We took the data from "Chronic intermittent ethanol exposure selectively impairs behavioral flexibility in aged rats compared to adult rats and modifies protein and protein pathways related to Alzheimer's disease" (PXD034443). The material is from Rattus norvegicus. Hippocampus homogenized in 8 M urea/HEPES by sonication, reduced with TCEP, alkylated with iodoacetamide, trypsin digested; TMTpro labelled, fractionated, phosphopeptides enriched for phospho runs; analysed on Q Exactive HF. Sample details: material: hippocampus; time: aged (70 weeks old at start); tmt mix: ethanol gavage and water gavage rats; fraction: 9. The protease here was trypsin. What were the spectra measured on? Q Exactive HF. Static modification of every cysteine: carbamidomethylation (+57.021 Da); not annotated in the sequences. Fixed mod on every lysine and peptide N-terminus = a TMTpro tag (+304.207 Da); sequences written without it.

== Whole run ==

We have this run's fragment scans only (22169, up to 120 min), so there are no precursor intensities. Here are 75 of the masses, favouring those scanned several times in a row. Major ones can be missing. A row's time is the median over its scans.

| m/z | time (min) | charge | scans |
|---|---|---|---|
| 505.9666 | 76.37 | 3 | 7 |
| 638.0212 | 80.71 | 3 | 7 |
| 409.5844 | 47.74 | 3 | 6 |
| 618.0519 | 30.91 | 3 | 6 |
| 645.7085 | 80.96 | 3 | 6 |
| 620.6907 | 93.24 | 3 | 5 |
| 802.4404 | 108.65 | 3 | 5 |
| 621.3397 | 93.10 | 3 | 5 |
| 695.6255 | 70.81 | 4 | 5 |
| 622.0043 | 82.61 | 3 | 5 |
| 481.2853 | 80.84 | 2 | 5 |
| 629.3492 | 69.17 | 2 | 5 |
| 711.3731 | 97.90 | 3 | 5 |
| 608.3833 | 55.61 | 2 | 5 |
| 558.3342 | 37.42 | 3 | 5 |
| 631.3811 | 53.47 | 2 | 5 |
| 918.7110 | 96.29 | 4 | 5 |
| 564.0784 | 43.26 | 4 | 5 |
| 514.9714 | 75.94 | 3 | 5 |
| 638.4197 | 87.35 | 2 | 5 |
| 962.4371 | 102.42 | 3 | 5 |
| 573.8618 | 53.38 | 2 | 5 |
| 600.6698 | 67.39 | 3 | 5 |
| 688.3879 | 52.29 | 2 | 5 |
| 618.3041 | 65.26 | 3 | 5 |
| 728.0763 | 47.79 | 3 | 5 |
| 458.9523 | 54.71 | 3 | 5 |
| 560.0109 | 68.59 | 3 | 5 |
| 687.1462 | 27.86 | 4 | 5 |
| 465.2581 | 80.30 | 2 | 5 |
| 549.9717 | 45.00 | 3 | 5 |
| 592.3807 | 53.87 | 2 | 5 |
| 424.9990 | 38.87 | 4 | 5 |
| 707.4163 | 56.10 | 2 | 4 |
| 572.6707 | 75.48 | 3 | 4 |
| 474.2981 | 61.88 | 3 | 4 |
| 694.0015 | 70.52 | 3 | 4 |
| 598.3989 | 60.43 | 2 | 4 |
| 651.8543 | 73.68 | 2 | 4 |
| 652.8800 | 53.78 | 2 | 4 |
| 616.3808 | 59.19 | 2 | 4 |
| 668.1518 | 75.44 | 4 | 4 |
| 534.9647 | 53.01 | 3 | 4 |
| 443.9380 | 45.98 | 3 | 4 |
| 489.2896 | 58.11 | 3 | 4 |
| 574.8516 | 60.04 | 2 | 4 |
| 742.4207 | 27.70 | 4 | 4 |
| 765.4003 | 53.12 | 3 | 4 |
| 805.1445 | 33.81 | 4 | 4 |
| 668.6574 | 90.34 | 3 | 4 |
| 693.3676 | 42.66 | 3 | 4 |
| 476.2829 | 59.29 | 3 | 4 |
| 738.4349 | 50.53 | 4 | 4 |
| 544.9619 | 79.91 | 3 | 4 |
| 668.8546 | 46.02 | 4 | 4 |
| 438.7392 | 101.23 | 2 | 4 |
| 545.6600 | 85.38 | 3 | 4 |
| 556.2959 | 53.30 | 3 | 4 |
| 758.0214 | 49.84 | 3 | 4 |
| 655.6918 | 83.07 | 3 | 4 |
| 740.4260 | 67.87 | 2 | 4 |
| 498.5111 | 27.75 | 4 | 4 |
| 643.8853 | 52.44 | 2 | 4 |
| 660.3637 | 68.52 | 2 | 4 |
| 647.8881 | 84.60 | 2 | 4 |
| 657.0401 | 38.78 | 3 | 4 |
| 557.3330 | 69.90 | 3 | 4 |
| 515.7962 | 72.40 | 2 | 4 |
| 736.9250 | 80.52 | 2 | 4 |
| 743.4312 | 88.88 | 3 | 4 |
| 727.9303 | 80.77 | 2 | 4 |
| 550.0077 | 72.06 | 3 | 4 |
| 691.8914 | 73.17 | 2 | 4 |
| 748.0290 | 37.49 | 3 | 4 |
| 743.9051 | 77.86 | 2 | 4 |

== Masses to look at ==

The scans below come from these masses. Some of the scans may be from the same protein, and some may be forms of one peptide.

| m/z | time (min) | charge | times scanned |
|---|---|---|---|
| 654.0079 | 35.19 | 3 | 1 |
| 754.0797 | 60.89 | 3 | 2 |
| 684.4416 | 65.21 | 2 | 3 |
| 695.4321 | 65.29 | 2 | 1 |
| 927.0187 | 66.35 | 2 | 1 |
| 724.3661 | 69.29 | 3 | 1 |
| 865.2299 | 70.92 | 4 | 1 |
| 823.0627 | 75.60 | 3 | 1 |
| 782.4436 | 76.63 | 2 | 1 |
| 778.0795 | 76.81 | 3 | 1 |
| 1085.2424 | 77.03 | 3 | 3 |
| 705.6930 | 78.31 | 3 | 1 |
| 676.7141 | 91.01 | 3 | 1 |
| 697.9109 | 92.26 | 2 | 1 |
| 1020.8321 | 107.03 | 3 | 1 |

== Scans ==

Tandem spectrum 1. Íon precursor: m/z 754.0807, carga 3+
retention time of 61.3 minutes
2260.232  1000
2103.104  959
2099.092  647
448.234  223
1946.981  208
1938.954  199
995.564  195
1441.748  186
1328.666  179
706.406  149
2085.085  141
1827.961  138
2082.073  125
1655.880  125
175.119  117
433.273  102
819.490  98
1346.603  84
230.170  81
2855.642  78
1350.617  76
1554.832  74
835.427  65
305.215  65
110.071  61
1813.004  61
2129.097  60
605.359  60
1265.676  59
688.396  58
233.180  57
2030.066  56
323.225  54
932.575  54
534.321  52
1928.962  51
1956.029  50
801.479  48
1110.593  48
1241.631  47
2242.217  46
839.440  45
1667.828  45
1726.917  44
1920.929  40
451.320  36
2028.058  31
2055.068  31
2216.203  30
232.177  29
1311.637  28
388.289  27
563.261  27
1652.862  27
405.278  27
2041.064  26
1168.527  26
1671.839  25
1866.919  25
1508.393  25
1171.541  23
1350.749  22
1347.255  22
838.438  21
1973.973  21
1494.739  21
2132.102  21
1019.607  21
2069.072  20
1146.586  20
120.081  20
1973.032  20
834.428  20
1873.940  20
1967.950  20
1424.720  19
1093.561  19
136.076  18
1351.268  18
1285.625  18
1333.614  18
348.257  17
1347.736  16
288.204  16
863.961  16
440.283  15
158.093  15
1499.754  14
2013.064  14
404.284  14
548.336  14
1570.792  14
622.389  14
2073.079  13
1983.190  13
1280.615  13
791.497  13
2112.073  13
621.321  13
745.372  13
Assignments: 2260.23 [precursor]; 448.23 [y3]; 995.56 [y5]; 1441.75 [y9]; 1328.67 [y8]; 706.41 [b4]; 1827.96 [y13]; 1655.88 [y11]; 175.12 [y1]; 433.27 [b1]; 819.49 [b5]; 1554.83 [y10]; 305.22 [intact tag]; 1813.00 [b11]; 605.36 [b3]; 1265.68 [b9]; 688.40 [b4-H2O]; 932.58 [b6]; 534.32 [b2]; 801.48 [b5-H2O]; 1110.59 [y6]; 1241.63 [y7]; 1726.92 [y12]; 1311.64 [y8-NH3]; 563.26 [y4]; 405.28 [a1]; 1019.61 [b7]; 1973.03 [b12]; 1424.72 [y9-NH3]; 1093.56 [y6-NH3]; 288.20 [y2]; 863.96 [y12^2+]; 158.09 [y1-NH3]; 791.50 [a5]; 621.32 [y7^2+]
Proposed peptides:
1. QTATILSMDKDCLR (99%)
Source protein: GTP-binding protein 1 (Gtpbp1, D2XV59)

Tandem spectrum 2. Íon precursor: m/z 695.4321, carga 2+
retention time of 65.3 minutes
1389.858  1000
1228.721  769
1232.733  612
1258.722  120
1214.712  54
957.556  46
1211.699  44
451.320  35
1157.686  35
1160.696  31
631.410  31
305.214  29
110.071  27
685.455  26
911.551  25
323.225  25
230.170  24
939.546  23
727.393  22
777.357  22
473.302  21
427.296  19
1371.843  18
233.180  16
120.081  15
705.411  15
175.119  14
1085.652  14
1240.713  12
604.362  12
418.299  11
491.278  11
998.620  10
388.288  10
Assignments: 1389.86 [precursor]; 451.32 [y1]; 305.21 [intact tag]; 911.55 [a6]; 939.55 [b6]; 727.39 [b4]; 998.62 [y6]
Proposed peptides:
1. SLAEIVK, carrying a sodium ion in place of a proton (+21.982 Da) at an undetermined site (30%)
2. EGLIRSRVR (10%)
3. SLYLSAK (10%)
Source protein: V-type proton ATPase subunit C 1 (Atp6v1c1, Q5FVI6), if the peptide is right

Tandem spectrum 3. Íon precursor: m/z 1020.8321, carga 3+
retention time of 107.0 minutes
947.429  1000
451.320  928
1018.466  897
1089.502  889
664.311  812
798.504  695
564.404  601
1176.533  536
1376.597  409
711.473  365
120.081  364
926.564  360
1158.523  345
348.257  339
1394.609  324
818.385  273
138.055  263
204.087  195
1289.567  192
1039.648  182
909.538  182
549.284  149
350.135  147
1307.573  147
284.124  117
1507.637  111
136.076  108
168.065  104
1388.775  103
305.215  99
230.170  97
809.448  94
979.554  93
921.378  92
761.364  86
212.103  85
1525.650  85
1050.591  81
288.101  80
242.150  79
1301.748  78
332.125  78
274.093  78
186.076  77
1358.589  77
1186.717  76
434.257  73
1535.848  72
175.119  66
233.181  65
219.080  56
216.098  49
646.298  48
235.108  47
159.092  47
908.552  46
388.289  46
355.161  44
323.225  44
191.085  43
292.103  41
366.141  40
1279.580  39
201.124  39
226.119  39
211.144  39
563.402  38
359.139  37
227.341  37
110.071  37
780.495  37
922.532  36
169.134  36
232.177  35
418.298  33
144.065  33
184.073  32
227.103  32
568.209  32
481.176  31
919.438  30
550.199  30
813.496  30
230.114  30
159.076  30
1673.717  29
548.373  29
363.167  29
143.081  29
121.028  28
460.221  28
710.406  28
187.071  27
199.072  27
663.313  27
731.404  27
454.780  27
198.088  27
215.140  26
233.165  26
Assignments: 947.43 [b6]; 451.32 [y1]; 1018.47 [b7]; 1089.50 [b8]; 664.31 [b3]; 798.50 [y4]; 564.40 [y2]; 1176.53 [b9]; 1376.60 [b11-H2O]; 711.47 [y3]; 120.08 [imm F]; 926.56 [y5]; 1158.52 [b9-H2O]; 1394.61 [b11]; 818.39 [b5]; 1289.57 [b10-H2O]; 1039.65 [y6]; 909.54 [y5-NH3]; 549.28 [b2]; 350.14 [internal FSD]; 1307.57 [b10]; 284.12 [internal PGE]; 1507.64 [b12-H2O]; 1388.78 [y9]; 305.22 [intact tag]; 761.36 [b4]; 212.10 [internal AAS-H2O]; 1525.65 [b12]; 242.15 [internal LQ]; 1301.75 [y8]; 332.13 [internal FSD-H2O]; 1186.72 [y7]; 434.26 [b1]; 1535.85 [y10]; 219.08 [internal SM]; 216.10 [internal QS]; 646.30 [b3-H2O]; 235.11 [internal FS]; 908.55 [y5-H2O]; 355.16 [internal PGEA]; 191.09 [internal SM-CO]; 1279.58 [a10]; 780.50 [y4-H2O]; 481.18 [internal MFSD]; 919.44 [a6]; 230.11 [internal AAS]; 159.08 [internal AS]; 363.17 [internal QSF]; 143.08 [internal AA]; 187.07 [internal GE]; 454.78 [y5-H2O^2+]; 198.09 [internal QS-H2O]
Proposed peptides:
1. EDDPGEAASMSMFSDFLQSFLK (99%)
Source protein: Nuclear pore complex protein Nup107 (Nup107, P52590)

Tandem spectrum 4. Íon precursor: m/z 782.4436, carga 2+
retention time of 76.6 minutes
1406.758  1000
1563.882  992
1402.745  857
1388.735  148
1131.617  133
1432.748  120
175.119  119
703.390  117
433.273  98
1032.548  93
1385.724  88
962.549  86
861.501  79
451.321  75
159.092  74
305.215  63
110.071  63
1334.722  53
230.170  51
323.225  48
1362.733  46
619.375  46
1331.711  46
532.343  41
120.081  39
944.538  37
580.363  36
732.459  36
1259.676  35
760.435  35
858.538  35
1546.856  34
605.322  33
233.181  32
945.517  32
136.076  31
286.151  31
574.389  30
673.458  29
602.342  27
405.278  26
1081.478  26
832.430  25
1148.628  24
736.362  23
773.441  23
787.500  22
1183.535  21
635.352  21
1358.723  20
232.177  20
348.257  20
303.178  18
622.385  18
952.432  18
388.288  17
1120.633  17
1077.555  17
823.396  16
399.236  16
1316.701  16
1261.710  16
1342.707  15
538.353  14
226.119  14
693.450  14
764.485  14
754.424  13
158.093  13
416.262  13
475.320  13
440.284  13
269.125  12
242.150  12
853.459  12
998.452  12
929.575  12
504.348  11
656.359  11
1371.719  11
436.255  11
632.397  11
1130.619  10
Assignments: 1563.88 [precursor]; 1131.62 [y9]; 175.12 [y1]; 703.39 [y5]; 433.27 [b1]; 1032.55 [y8]; 962.55 [b6]; 861.50 [b5]; 159.09 [imm W]; 305.22 [intact tag]; 619.38 [b3]; 532.34 [b2]; 944.54 [b6-H2O]; 732.46 [b4]; 945.52 [y7]; 286.15 [y2-NH3]; 602.34 [y4]; 405.28 [a1]; 832.43 [y6]; 1148.63 [b7]; 773.44 [precursor-H2O^2+]; 303.18 [y2]; 1120.63 [a7]; 399.24 [y3-NH3]; 1261.71 [b8]; 158.09 [y1-NH3]; 416.26 [y3]; 504.35 [a2]; 1130.62 [b7-H2O]
Proposed peptides:
1. QVSLETWLQR (99%)
Source protein: Signal transducer and activator of transcription 5A (Stat5a, Q62771) (or a close relative)

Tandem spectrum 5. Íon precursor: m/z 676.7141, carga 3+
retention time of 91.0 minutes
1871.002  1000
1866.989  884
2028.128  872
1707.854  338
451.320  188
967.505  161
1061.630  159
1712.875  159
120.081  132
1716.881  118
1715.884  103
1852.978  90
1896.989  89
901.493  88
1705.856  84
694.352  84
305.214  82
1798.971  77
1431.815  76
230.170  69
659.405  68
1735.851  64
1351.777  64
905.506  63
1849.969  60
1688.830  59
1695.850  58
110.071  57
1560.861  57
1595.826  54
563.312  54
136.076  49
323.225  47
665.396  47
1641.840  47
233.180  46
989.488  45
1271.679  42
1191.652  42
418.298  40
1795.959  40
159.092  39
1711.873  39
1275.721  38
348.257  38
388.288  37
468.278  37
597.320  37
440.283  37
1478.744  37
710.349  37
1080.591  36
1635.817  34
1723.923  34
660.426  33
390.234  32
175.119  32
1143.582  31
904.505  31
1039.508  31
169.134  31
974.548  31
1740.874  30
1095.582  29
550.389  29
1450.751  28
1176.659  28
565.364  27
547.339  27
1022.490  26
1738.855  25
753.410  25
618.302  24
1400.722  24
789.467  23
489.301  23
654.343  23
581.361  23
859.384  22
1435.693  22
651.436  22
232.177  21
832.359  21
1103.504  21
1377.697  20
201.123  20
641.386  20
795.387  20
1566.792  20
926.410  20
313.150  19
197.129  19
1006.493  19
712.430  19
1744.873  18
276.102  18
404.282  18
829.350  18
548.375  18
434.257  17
Assignments: no assignments
Proposed peptides: no reliable match

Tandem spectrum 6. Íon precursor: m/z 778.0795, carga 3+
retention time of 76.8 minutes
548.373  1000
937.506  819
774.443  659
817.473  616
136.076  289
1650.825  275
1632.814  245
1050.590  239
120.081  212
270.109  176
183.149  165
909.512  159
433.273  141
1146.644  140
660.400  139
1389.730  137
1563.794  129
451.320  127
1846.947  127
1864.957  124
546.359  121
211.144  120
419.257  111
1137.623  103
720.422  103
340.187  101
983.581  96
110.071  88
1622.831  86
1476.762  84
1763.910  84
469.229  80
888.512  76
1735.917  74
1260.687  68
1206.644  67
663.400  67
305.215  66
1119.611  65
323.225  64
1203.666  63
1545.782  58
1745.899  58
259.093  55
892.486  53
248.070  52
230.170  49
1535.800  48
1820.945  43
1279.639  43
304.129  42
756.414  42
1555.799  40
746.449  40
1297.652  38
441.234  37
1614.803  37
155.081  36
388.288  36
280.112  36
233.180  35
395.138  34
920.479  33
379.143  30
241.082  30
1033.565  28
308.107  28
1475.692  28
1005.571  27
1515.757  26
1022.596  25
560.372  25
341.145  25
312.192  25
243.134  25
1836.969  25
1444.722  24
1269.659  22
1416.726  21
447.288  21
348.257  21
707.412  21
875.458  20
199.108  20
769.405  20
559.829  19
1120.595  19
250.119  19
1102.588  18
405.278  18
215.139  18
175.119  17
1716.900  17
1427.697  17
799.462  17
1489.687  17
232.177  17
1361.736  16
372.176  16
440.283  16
Assignments: 548.37 [y2]; 937.51 [b5]; 774.44 [b4]; 817.47 [y5]; 136.08 [imm Y]; 1050.59 [b6]; 120.08 [imm F]; 270.11 [internal PGD]; 909.51 [a5]; 433.27 [b1]; 660.40 [b3]; 451.32 [y1]; 546.36 [b2]; 1137.62 [b7]; 720.42 [y4]; 888.51 [y6]; 663.40 [y3]; 305.22 [intact tag]; 1119.61 [b7-H2O]; 248.07 [internal SC]; 1279.64 [b8-H2O]; 746.45 [a4]; 1297.65 [b8]; 155.08 [internal PG]; 280.11 [internal CF-CO]; 395.14 [internal SCF]; 920.48 [b5-NH3]; 379.14 [internal CFA]; 1033.57 [b6-NH3]; 308.11 [internal CF]; 1515.76 [b10]; 1022.60 [a6]; 341.15 [internal APGD]; 1444.72 [b9]; 1269.66 [a8]; 1416.73 [a9]; 1120.60 [b7-NH3]; 405.28 [a1]; 1427.70 [b9-NH3]; 799.46 [y5-H2O]
Proposed peptides:
1. QINNYISCFAPGDPK (99%)
Source protein: Dedicator of cytokinesis 9 (Dock9, F1LSM8)

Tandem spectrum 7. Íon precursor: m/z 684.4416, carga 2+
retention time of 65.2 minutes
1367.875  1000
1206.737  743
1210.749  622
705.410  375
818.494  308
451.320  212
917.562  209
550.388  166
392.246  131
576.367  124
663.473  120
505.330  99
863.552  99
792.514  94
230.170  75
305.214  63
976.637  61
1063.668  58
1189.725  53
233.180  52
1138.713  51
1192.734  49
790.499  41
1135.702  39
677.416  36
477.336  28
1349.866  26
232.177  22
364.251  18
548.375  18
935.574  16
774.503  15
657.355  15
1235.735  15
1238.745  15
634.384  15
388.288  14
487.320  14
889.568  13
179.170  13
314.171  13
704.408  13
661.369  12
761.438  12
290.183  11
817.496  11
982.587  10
Assignments: 1367.88 [precursor]; 705.41 [b4]; 818.49 [b5]; 451.32 [y1]; 917.56 [b6]; 550.39 [y2]; 392.25 [b1]; 576.37 [b3]; 663.47 [y3]; 505.33 [b2]; 863.55 [y5]; 792.51 [y4]; 305.21 [intact tag]; 976.64 [y6]; 790.50 [a5]; 677.42 [a4]; 477.34 [a2]; 364.25 [a1]; 548.38 [a3]; 774.50 [y4-H2O]; 487.32 [b2-H2O]; 889.57 [a6]; 314.17 [internal LAE]
Proposed peptides:
1. SLAEIVK (99%)
Source protein: V-type proton ATPase subunit C 1 (Atp6v1c1, Q5FVI6)

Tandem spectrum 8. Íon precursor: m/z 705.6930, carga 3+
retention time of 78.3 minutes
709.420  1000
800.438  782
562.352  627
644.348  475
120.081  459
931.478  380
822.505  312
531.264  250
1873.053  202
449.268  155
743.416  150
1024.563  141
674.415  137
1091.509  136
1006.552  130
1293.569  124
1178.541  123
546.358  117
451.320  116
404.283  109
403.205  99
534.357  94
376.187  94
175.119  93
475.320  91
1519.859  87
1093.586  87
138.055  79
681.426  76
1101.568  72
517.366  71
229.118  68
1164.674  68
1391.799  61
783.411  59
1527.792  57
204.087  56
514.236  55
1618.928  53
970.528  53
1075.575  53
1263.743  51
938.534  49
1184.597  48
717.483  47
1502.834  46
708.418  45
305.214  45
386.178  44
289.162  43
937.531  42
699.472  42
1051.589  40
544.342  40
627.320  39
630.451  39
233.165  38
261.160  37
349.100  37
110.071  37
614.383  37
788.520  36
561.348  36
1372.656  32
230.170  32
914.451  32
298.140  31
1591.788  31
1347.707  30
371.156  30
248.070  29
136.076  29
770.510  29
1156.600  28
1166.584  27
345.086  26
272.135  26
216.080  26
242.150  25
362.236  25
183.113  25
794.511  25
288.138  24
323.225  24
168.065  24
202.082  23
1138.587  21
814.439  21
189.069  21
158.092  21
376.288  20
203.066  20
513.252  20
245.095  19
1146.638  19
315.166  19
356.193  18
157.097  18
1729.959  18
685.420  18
Assignments: 709.42 [b4]; 800.44 [y7]; 562.35 [b3]; 644.35 [y5]; 120.08 [imm F]; 931.48 [y8]; 822.51 [b5]; 531.26 [y4]; 449.27 [b2]; 743.42 [y6]; 1024.56 [b7]; 1091.51 [y9]; 1006.55 [b7-H2O]; 1293.57 [y11]; 1178.54 [y10]; 403.21 [y3]; 534.36 [a3]; 376.19 [internal FLD]; 175.12 [y1]; 681.43 [a4]; 229.12 [internal LD]; 783.41 [y7-NH3]; 514.24 [y4-NH3]; 938.53 [b6 13C]; 1184.60 [b8]; 305.21 [intact tag]; 386.18 [y3-NH3]; 289.16 [y2]; 937.53 [b6]; 544.34 [b3-H2O]; 627.32 [y5-NH3]; 233.17 [internal IF-CO]; 261.16 [internal IF]; 349.10 [internal CMG]; 1372.66 [b10]; 914.45 [y8-NH3]; 248.07 [internal SC]; 1156.60 [a8]; 1166.58 [b8-H2O]; 272.14 [y2-NH3]; 242.15 [internal IQ]; 362.24 [b1]; 794.51 [a5]; 288.14 [internal MGV]; 189.07 [internal MG]; 158.09 [y1-NH3]; 203.07 [internal DS]; 513.25 [y4-H2O]; 356.19 [internal IQN]; 157.10 [internal GV]
Proposed peptides:
1. GSIFLDSCMGVIQNNR (99%)
Source protein: Dedicator of cytokinesis 9 (Dock9, F1LSM8)

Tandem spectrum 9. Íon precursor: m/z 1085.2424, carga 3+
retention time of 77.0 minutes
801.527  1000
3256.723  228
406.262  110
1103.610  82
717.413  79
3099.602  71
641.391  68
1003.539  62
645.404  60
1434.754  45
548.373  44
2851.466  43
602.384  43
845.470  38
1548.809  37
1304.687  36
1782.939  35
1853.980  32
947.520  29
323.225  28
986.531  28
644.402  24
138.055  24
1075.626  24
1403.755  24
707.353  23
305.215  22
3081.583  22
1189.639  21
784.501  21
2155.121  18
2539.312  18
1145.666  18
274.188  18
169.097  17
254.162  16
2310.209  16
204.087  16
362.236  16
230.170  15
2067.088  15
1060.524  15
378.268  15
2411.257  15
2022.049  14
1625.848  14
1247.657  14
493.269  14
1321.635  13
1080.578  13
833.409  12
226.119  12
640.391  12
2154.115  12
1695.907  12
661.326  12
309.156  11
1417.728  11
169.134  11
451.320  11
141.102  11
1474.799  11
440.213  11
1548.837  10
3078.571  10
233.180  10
Assignments: 801.53 [y4]; 406.26 [b1]; 717.41 [b4]; 1003.54 [b7]; 548.37 [y2]; 602.38 [b3]; 845.47 [b5]; 305.22 [intact tag]; 1189.64 [b9]; 784.50 [y4-NH3]; 1145.67 [y8]; 254.16 [internal PR]; 378.27 [a1]; 451.32 [y1]; 440.21 [internal PVDQ]
Proposed peptides:
1. TPVDQTGVSGGVASFICQATGDPRPK (90%)
Source protein: a variant or close relative of Receptor-type tyrosine-protein phosphatase S (Ptprs, Q64605)

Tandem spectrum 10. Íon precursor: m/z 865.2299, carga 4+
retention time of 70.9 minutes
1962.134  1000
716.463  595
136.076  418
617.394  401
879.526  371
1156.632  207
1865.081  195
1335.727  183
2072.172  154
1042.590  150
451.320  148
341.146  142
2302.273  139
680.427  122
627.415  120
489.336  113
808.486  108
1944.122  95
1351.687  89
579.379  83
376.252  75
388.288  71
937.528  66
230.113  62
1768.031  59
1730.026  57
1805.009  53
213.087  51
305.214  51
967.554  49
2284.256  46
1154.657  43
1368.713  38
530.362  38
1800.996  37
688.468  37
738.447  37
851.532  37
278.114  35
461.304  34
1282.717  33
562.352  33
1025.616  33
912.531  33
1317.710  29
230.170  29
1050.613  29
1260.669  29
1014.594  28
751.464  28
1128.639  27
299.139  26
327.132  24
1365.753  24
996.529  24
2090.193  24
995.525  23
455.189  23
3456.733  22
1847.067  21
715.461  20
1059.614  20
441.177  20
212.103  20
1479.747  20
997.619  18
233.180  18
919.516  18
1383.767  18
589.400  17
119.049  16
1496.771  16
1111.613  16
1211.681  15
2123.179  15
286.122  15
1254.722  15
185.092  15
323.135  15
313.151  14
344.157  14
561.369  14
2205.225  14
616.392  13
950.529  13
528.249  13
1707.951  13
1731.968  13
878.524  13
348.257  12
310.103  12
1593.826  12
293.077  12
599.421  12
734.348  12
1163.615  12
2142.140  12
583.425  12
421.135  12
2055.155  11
Assignments: 1962.13 [y13]; 716.46 [b4]; 136.08 [imm Y]; 617.39 [b3]; 879.53 [b5]; 1156.63 [b7]; 1865.08 [y12]; 1335.73 [y10]; 2072.17 [y14-H2O]; 1042.59 [b6]; 451.32 [y1]; 341.15 [internal PDQ]; 2302.27 [y16]; 680.43 [y3]; 627.42 [internal PPK]; 489.34 [b2]; 808.49 [y5]; 1944.12 [y13-H2O]; 1351.69 [b9-NH3]; 579.38 [y2]; 376.25 [b1]; 937.53 [y6]; 230.11 [internal TQ]; 1768.03 [y11]; 213.09 [internal PD]; 305.21 [intact tag]; 967.55 [internal PDQPPK]; 2284.26 [y16-H2O]; 1368.71 [b9]; 530.36 [internal PK]; 688.47 [a4]; 851.53 [a5]; 278.11 [internal YN]; 562.35 [y2-NH3]; 912.53 [internal PPKPGM]; 1317.71 [y10-H2O]; 1050.61 [y7]; 1014.59 [a6]; 751.46 [y4]; 1128.64 [a7]; 299.14 [internal YY-CO]; 327.13 [internal YY]; 2090.19 [y14]; 455.19 [internal NPDQ]; 1847.07 [y12-H2O]; 441.18 [internal YYN]; 212.10 [internal NP]; 1479.75 [b10-NH3]; 919.52 [y6-H2O]; 589.40 [a3]; 1496.77 [b10]; 2123.18 [b13]; 286.12 [internal PGM]; 185.09 [internal PD-CO]; 561.37 [y2-H2O]; 2205.23 [y15]; 528.25 [internal PGMIE]; 348.26 [a1]; 1593.83 [b11]
Proposed peptides:
1. AIQVYYNPDQPPKPGMIEGATQK (99%)
Source protein: Fibrinogen gamma chain (Fgg, P02680)

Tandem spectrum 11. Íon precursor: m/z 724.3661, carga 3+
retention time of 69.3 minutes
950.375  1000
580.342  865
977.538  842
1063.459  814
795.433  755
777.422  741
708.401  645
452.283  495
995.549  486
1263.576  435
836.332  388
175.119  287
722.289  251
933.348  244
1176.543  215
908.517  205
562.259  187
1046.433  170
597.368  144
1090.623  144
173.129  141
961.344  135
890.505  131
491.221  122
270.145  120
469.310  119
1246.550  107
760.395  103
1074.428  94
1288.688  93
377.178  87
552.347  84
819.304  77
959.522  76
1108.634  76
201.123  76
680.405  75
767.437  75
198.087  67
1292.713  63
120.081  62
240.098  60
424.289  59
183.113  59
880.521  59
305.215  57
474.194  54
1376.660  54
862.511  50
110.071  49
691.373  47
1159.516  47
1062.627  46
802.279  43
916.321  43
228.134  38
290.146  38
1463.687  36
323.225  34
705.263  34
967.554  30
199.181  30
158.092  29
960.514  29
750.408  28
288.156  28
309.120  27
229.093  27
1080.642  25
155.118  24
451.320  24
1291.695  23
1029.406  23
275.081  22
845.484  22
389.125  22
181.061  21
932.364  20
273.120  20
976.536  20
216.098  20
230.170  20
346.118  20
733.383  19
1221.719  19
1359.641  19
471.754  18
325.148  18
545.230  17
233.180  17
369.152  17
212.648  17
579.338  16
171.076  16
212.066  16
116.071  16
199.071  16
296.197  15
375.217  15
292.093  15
Assignments: 950.38 [y8]; 580.34 [b2]; 977.54 [b6-H2O]; 1063.46 [y9]; 795.43 [b4]; 777.42 [b4-H2O]; 708.40 [b3]; 452.28 [b1]; 995.55 [b6]; 1263.58 [y11]; 836.33 [y7]; 175.12 [y1]; 722.29 [y6]; 933.35 [y8-NH3]; 1176.54 [y10]; 908.52 [b5]; 562.26 [y5]; 1046.43 [y9-NH3]; 1090.62 [b7-H2O]; 173.13 [internal SL-CO]; 890.51 [b5-H2O]; 491.22 [y4]; 270.15 [internal SLS-H2O]; 1246.55 [y11-NH3]; 377.18 [y3]; 552.35 [a2]; 819.30 [y7-NH3]; 1108.63 [b7]; 201.12 [internal SL]; 680.41 [a3]; 767.44 [a4]; 198.09 [internal QS-H2O]; 120.08 [imm F]; 424.29 [a1]; 183.11 [internal SL-H2O]; 880.52 [a5]; 305.22 [intact tag]; 474.19 [y4-NH3]; 1376.66 [y12]; 691.37 [b3-NH3]; 1159.52 [y10-NH3]; 228.13 [internal IN]; 290.15 [y2]; 1463.69 [y13]; 705.26 [y6-NH3]; 967.55 [a6]; 158.09 [y1-NH3]; 288.16 [internal SLS]; 229.09 [internal NN]; 1080.64 [a7]; 275.08 [internal NC]; 389.13 [internal NNC]; 932.36 [y8-H2O]; 273.12 [y2-NH3]; 216.10 [internal QS]; 346.12 [internal NCA]; 1221.72 [b8]; 1359.64 [y12-NH3]; 545.23 [y5-NH3]
Proposed peptides:
1. FQQSLSIINNCANSDR (99%)
Source protein: Dedicator of cytokinesis 9 (Dock9, F1LSM8)

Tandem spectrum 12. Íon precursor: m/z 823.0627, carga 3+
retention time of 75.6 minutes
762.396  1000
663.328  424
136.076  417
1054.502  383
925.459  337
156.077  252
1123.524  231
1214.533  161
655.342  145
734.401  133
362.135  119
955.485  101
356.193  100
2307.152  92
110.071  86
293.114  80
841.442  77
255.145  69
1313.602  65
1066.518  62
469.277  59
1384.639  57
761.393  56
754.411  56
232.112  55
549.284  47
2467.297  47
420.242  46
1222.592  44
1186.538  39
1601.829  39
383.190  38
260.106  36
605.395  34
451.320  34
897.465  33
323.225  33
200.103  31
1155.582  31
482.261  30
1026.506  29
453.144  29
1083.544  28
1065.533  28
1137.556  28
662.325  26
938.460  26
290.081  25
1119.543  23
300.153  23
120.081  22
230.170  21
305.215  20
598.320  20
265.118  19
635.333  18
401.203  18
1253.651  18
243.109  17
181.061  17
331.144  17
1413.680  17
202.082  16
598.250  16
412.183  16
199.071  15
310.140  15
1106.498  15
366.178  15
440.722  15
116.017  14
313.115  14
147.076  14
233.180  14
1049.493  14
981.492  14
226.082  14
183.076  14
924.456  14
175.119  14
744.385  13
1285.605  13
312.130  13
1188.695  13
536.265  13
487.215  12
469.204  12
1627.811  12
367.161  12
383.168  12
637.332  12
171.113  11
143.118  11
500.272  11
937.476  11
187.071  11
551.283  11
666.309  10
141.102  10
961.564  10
Assignments: 762.40 [b4]; 663.33 [b3]; 136.08 [imm Y]; 1054.50 [b6]; 925.46 [b5]; 156.08 [y1]; 1214.53 [b7]; 655.34 [y6]; 734.40 [a4]; 955.49 [y9]; 356.19 [y3]; 110.07 [imm H]; 293.11 [internal YE]; 841.44 [y8]; 255.15 [y2]; 1313.60 [b8]; 1066.52 [y10-NH3]; 469.28 [y4]; 1384.64 [b9]; 754.41 [y7]; 232.11 [internal CV-CO]; 549.28 [b2]; 420.24 [b1]; 1186.54 [a7]; 260.11 [internal CV]; 897.47 [a5]; 200.10 [internal AQ]; 1026.51 [a6]; 453.14 [internal YEC]; 1083.54 [y10]; 1065.53 [y10-H2O]; 1137.56 [y11-NH3]; 938.46 [y9-NH3]; 290.08 [internal EC]; 305.22 [intact tag]; 598.32 [y5]; 265.12 [internal YE-CO]; 635.33 [a3]; 401.20 [internal GEIT]; 1253.65 [y12]; 243.11 [internal QN]; 331.14 [internal CVA]; 1413.68 [y13]; 202.08 [internal NS]; 744.39 [b4-H2O]; 1285.61 [a8]; 637.33 [y6-H2O]; 171.11 [internal VA]; 143.12 [internal VA-CO]; 937.48 [y9-H2O]; 187.07 [internal GE]
Proposed peptides:
1. DENVYECVAQNSVGEITVH (99%)
Source protein: Receptor-type tyrosine-protein phosphatase S (Ptprs, Q64605)

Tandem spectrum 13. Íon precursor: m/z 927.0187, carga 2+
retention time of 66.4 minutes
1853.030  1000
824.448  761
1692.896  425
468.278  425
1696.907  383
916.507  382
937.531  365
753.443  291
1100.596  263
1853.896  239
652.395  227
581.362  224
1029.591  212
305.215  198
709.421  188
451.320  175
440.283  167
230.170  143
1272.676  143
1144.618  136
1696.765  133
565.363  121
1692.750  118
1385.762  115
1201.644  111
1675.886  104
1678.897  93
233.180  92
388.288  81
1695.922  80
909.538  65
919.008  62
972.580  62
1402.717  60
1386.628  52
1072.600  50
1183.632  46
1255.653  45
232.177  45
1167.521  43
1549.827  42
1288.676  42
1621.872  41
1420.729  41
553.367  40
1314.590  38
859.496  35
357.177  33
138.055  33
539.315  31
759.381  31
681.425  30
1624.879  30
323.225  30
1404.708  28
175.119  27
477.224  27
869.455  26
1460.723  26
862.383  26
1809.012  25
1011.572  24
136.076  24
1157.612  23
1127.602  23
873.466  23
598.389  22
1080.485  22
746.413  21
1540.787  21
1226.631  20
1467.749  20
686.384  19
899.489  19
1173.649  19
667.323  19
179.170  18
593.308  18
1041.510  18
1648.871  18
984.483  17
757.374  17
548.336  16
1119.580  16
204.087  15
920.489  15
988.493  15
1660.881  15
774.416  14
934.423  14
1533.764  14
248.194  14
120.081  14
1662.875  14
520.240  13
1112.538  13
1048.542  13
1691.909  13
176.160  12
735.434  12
Assignments: 1853.03 [precursor]; 824.45 [b4]; 468.28 [b1]; 916.51 [y5]; 937.53 [b5]; 753.44 [y4]; 1100.60 [b6]; 652.40 [y3]; 581.36 [b2]; 1029.59 [y6]; 305.22 [intact tag]; 709.42 [b3]; 451.32 [y1]; 440.28 [a1]; 1272.68 [y8]; 1144.62 [y7]; 565.36 [y2]; 1385.76 [y9]; 1201.64 [b7]; 909.54 [a5]; 1402.72 [b9]; 1072.60 [a6]; 1183.63 [b7-H2O]; 1255.65 [y8-NH3]; 1288.68 [b8]; 553.37 [a2]; 357.18 [internal LQD]; 681.43 [a3]; 1011.57 [y6-H2O]; 136.08 [imm Y]; 899.49 [y5-NH3]; 1173.65 [a7]; 548.34 [y2-NH3]; 520.24 [internal QDIY]; 735.43 [y4-H2O]
Proposed peptides:
1. YLQDIYTSNK (99%)
Source protein: Fibrinogen gamma chain (Fgg, P02680)

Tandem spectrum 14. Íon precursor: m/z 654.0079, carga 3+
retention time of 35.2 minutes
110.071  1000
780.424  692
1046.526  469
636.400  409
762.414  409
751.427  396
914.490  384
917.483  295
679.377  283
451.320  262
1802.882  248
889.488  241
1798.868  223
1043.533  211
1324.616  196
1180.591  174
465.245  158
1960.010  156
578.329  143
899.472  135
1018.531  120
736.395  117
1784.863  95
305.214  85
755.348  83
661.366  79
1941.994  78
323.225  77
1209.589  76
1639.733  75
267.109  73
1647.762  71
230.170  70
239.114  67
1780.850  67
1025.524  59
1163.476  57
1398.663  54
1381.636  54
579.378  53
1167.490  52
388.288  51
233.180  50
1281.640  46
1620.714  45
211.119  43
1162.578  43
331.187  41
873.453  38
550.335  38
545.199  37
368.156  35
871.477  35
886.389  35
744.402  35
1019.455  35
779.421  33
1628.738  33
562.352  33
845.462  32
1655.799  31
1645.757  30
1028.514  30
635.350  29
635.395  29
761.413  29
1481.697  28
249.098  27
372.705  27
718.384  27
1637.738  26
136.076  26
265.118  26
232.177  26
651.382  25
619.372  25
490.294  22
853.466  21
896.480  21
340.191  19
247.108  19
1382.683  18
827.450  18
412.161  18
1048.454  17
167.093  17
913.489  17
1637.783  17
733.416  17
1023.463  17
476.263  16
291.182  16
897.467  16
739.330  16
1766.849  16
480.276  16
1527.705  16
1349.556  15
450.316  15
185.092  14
Assignments: 110.07 [imm H]; 780.42 [b4]; 1046.53 [b6]; 636.40 [y3]; 762.41 [b4-H2O]; 751.43 [y4]; 914.49 [y5]; 917.48 [b5]; 679.38 [b3]; 451.32 [y1]; 889.49 [a5]; 1043.53 [y6]; 1324.62 [b8]; 1180.59 [y7]; 465.25 [b1]; 1960.01 [precursor]; 578.33 [b2]; 899.47 [b5-H2O]; 1018.53 [a6]; 305.21 [intact tag]; 755.35 [b10^2+]; 661.37 [b3-H2O]; 1209.59 [b7]; 267.11 [internal HE]; 239.11 [internal TH]; 1025.52 [y6-H2O]; 1381.64 [b9]; 579.38 [y2]; 1281.64 [y8]; 211.12 [internal TH-CO]; 1162.58 [y7-H2O]; 550.34 [a2]; 545.20 [internal HEYD]; 368.16 [internal THE]; 562.35 [y2-NH3]; 1028.51 [b6-H2O]; 249.10 [internal HE-H2O]; 136.08 [imm Y]; 651.38 [a3]; 619.37 [y3-NH3]; 896.48 [y5-H2O]; 1382.68 [y9]; 733.42 [y4-H2O]; 897.47 [y5-NH3]
Proposed peptides:
1. CLTTHEYDGQK (99%)
Source protein: Flavin reductase (NADPH) (Blvrb, A0A8I5ZUN1)

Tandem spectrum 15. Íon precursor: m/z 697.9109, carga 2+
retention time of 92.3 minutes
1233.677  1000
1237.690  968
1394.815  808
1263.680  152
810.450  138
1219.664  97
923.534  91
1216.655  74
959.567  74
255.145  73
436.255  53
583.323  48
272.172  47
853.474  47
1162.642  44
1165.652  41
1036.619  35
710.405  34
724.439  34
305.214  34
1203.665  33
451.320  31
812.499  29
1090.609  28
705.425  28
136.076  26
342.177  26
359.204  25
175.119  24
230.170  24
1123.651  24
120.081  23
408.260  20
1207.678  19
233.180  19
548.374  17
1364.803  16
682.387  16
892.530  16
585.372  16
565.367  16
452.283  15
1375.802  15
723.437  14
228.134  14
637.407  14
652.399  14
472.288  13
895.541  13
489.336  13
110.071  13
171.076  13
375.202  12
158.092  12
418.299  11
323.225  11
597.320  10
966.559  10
Assignments: 1394.82 [precursor]; 810.45 [b4]; 923.53 [b5]; 959.57 [y8]; 255.15 [y2-NH3]; 436.26 [b1]; 583.32 [b2]; 272.17 [y2]; 1036.62 [b6]; 305.21 [intact tag]; 812.50 [y7]; 342.18 [y3-NH3]; 359.20 [y3]; 175.12 [y1]; 1123.65 [b7]; 120.08 [imm F]; 408.26 [a1]; 682.39 [y6-NH3]; 585.37 [y5]; 228.13 [y4-NH3^2+]; 472.29 [y4]; 895.54 [a5]; 158.09 [y1-NH3]
Proposed peptides:
1. MFLNLLSPR (99%)
Source protein: GTP-binding protein 1 (Gtpbp1, D2XV59)

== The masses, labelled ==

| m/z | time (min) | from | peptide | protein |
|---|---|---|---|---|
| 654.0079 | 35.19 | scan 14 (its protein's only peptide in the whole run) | CLTTHEYDGQK | Blvrb (rests on one peptide) |
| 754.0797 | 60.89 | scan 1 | QTATILSMDKDCLR | Gtpbp1 |
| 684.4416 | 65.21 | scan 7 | SLAEIVK | Atp6v1c1 |
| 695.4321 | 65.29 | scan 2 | SLAEIVK and a sodium ion in place of a proton (+21.982 Da), position not fixed by the fragments (only a guess) | Atp6v1c1, if the peptide is right |
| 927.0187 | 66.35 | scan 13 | YLQDIYTSNK | Fgg |
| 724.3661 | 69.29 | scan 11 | FQQSLSIINNCANSDR | Dock9 |
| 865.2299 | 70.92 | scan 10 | AIQVYYNPDQPPKPGMIEGATQK | Fgg |
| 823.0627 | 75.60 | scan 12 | DENVYECVAQNSVGEITVH | Ptprs |
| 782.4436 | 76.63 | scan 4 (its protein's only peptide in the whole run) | QVSLETWLQR | Stat5a (or a close relative) (rests on one peptide) |
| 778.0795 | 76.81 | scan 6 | QINNYISCFAPGDPK | Dock9 |
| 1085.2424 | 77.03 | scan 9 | TPVDQTGVSGGVASFICQATGDPRPK | a variant or close relative of Ptprs |
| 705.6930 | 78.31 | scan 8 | GSIFLDSCMGVIQNNR | Dock9 |
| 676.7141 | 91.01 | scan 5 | unknown | - |
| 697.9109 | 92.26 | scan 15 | MFLNLLSPR | Gtpbp1 |
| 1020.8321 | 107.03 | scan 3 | EDDPGEAASMSMFSDFLQSFLK | Nup107 |

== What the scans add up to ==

- Scans 1 and 15: 2 peptides of GTP-binding protein 1 (Gtpbp1, D2XV59). These scans cover residues 378-386 and 520-533 of its 669 residues.
- Scans 6, 8 and 11: 3 peptides of Dedicator of cytokinesis 9 (Dock9, F1LSM8). These scans cover residues 227-242, 1042-1056 and 1563-1578 of its 2116 residues.
- Scans 9 and 12: 2 peptides of Receptor-type tyrosine-protein phosphatase S (Ptprs, Q64605) or of its close relatives.
- Scans 10 and 13: 2 peptides of Fibrinogen gamma chain (Fgg, P02680). These scans cover residues 89-111 and 135-144 of its 445 residues.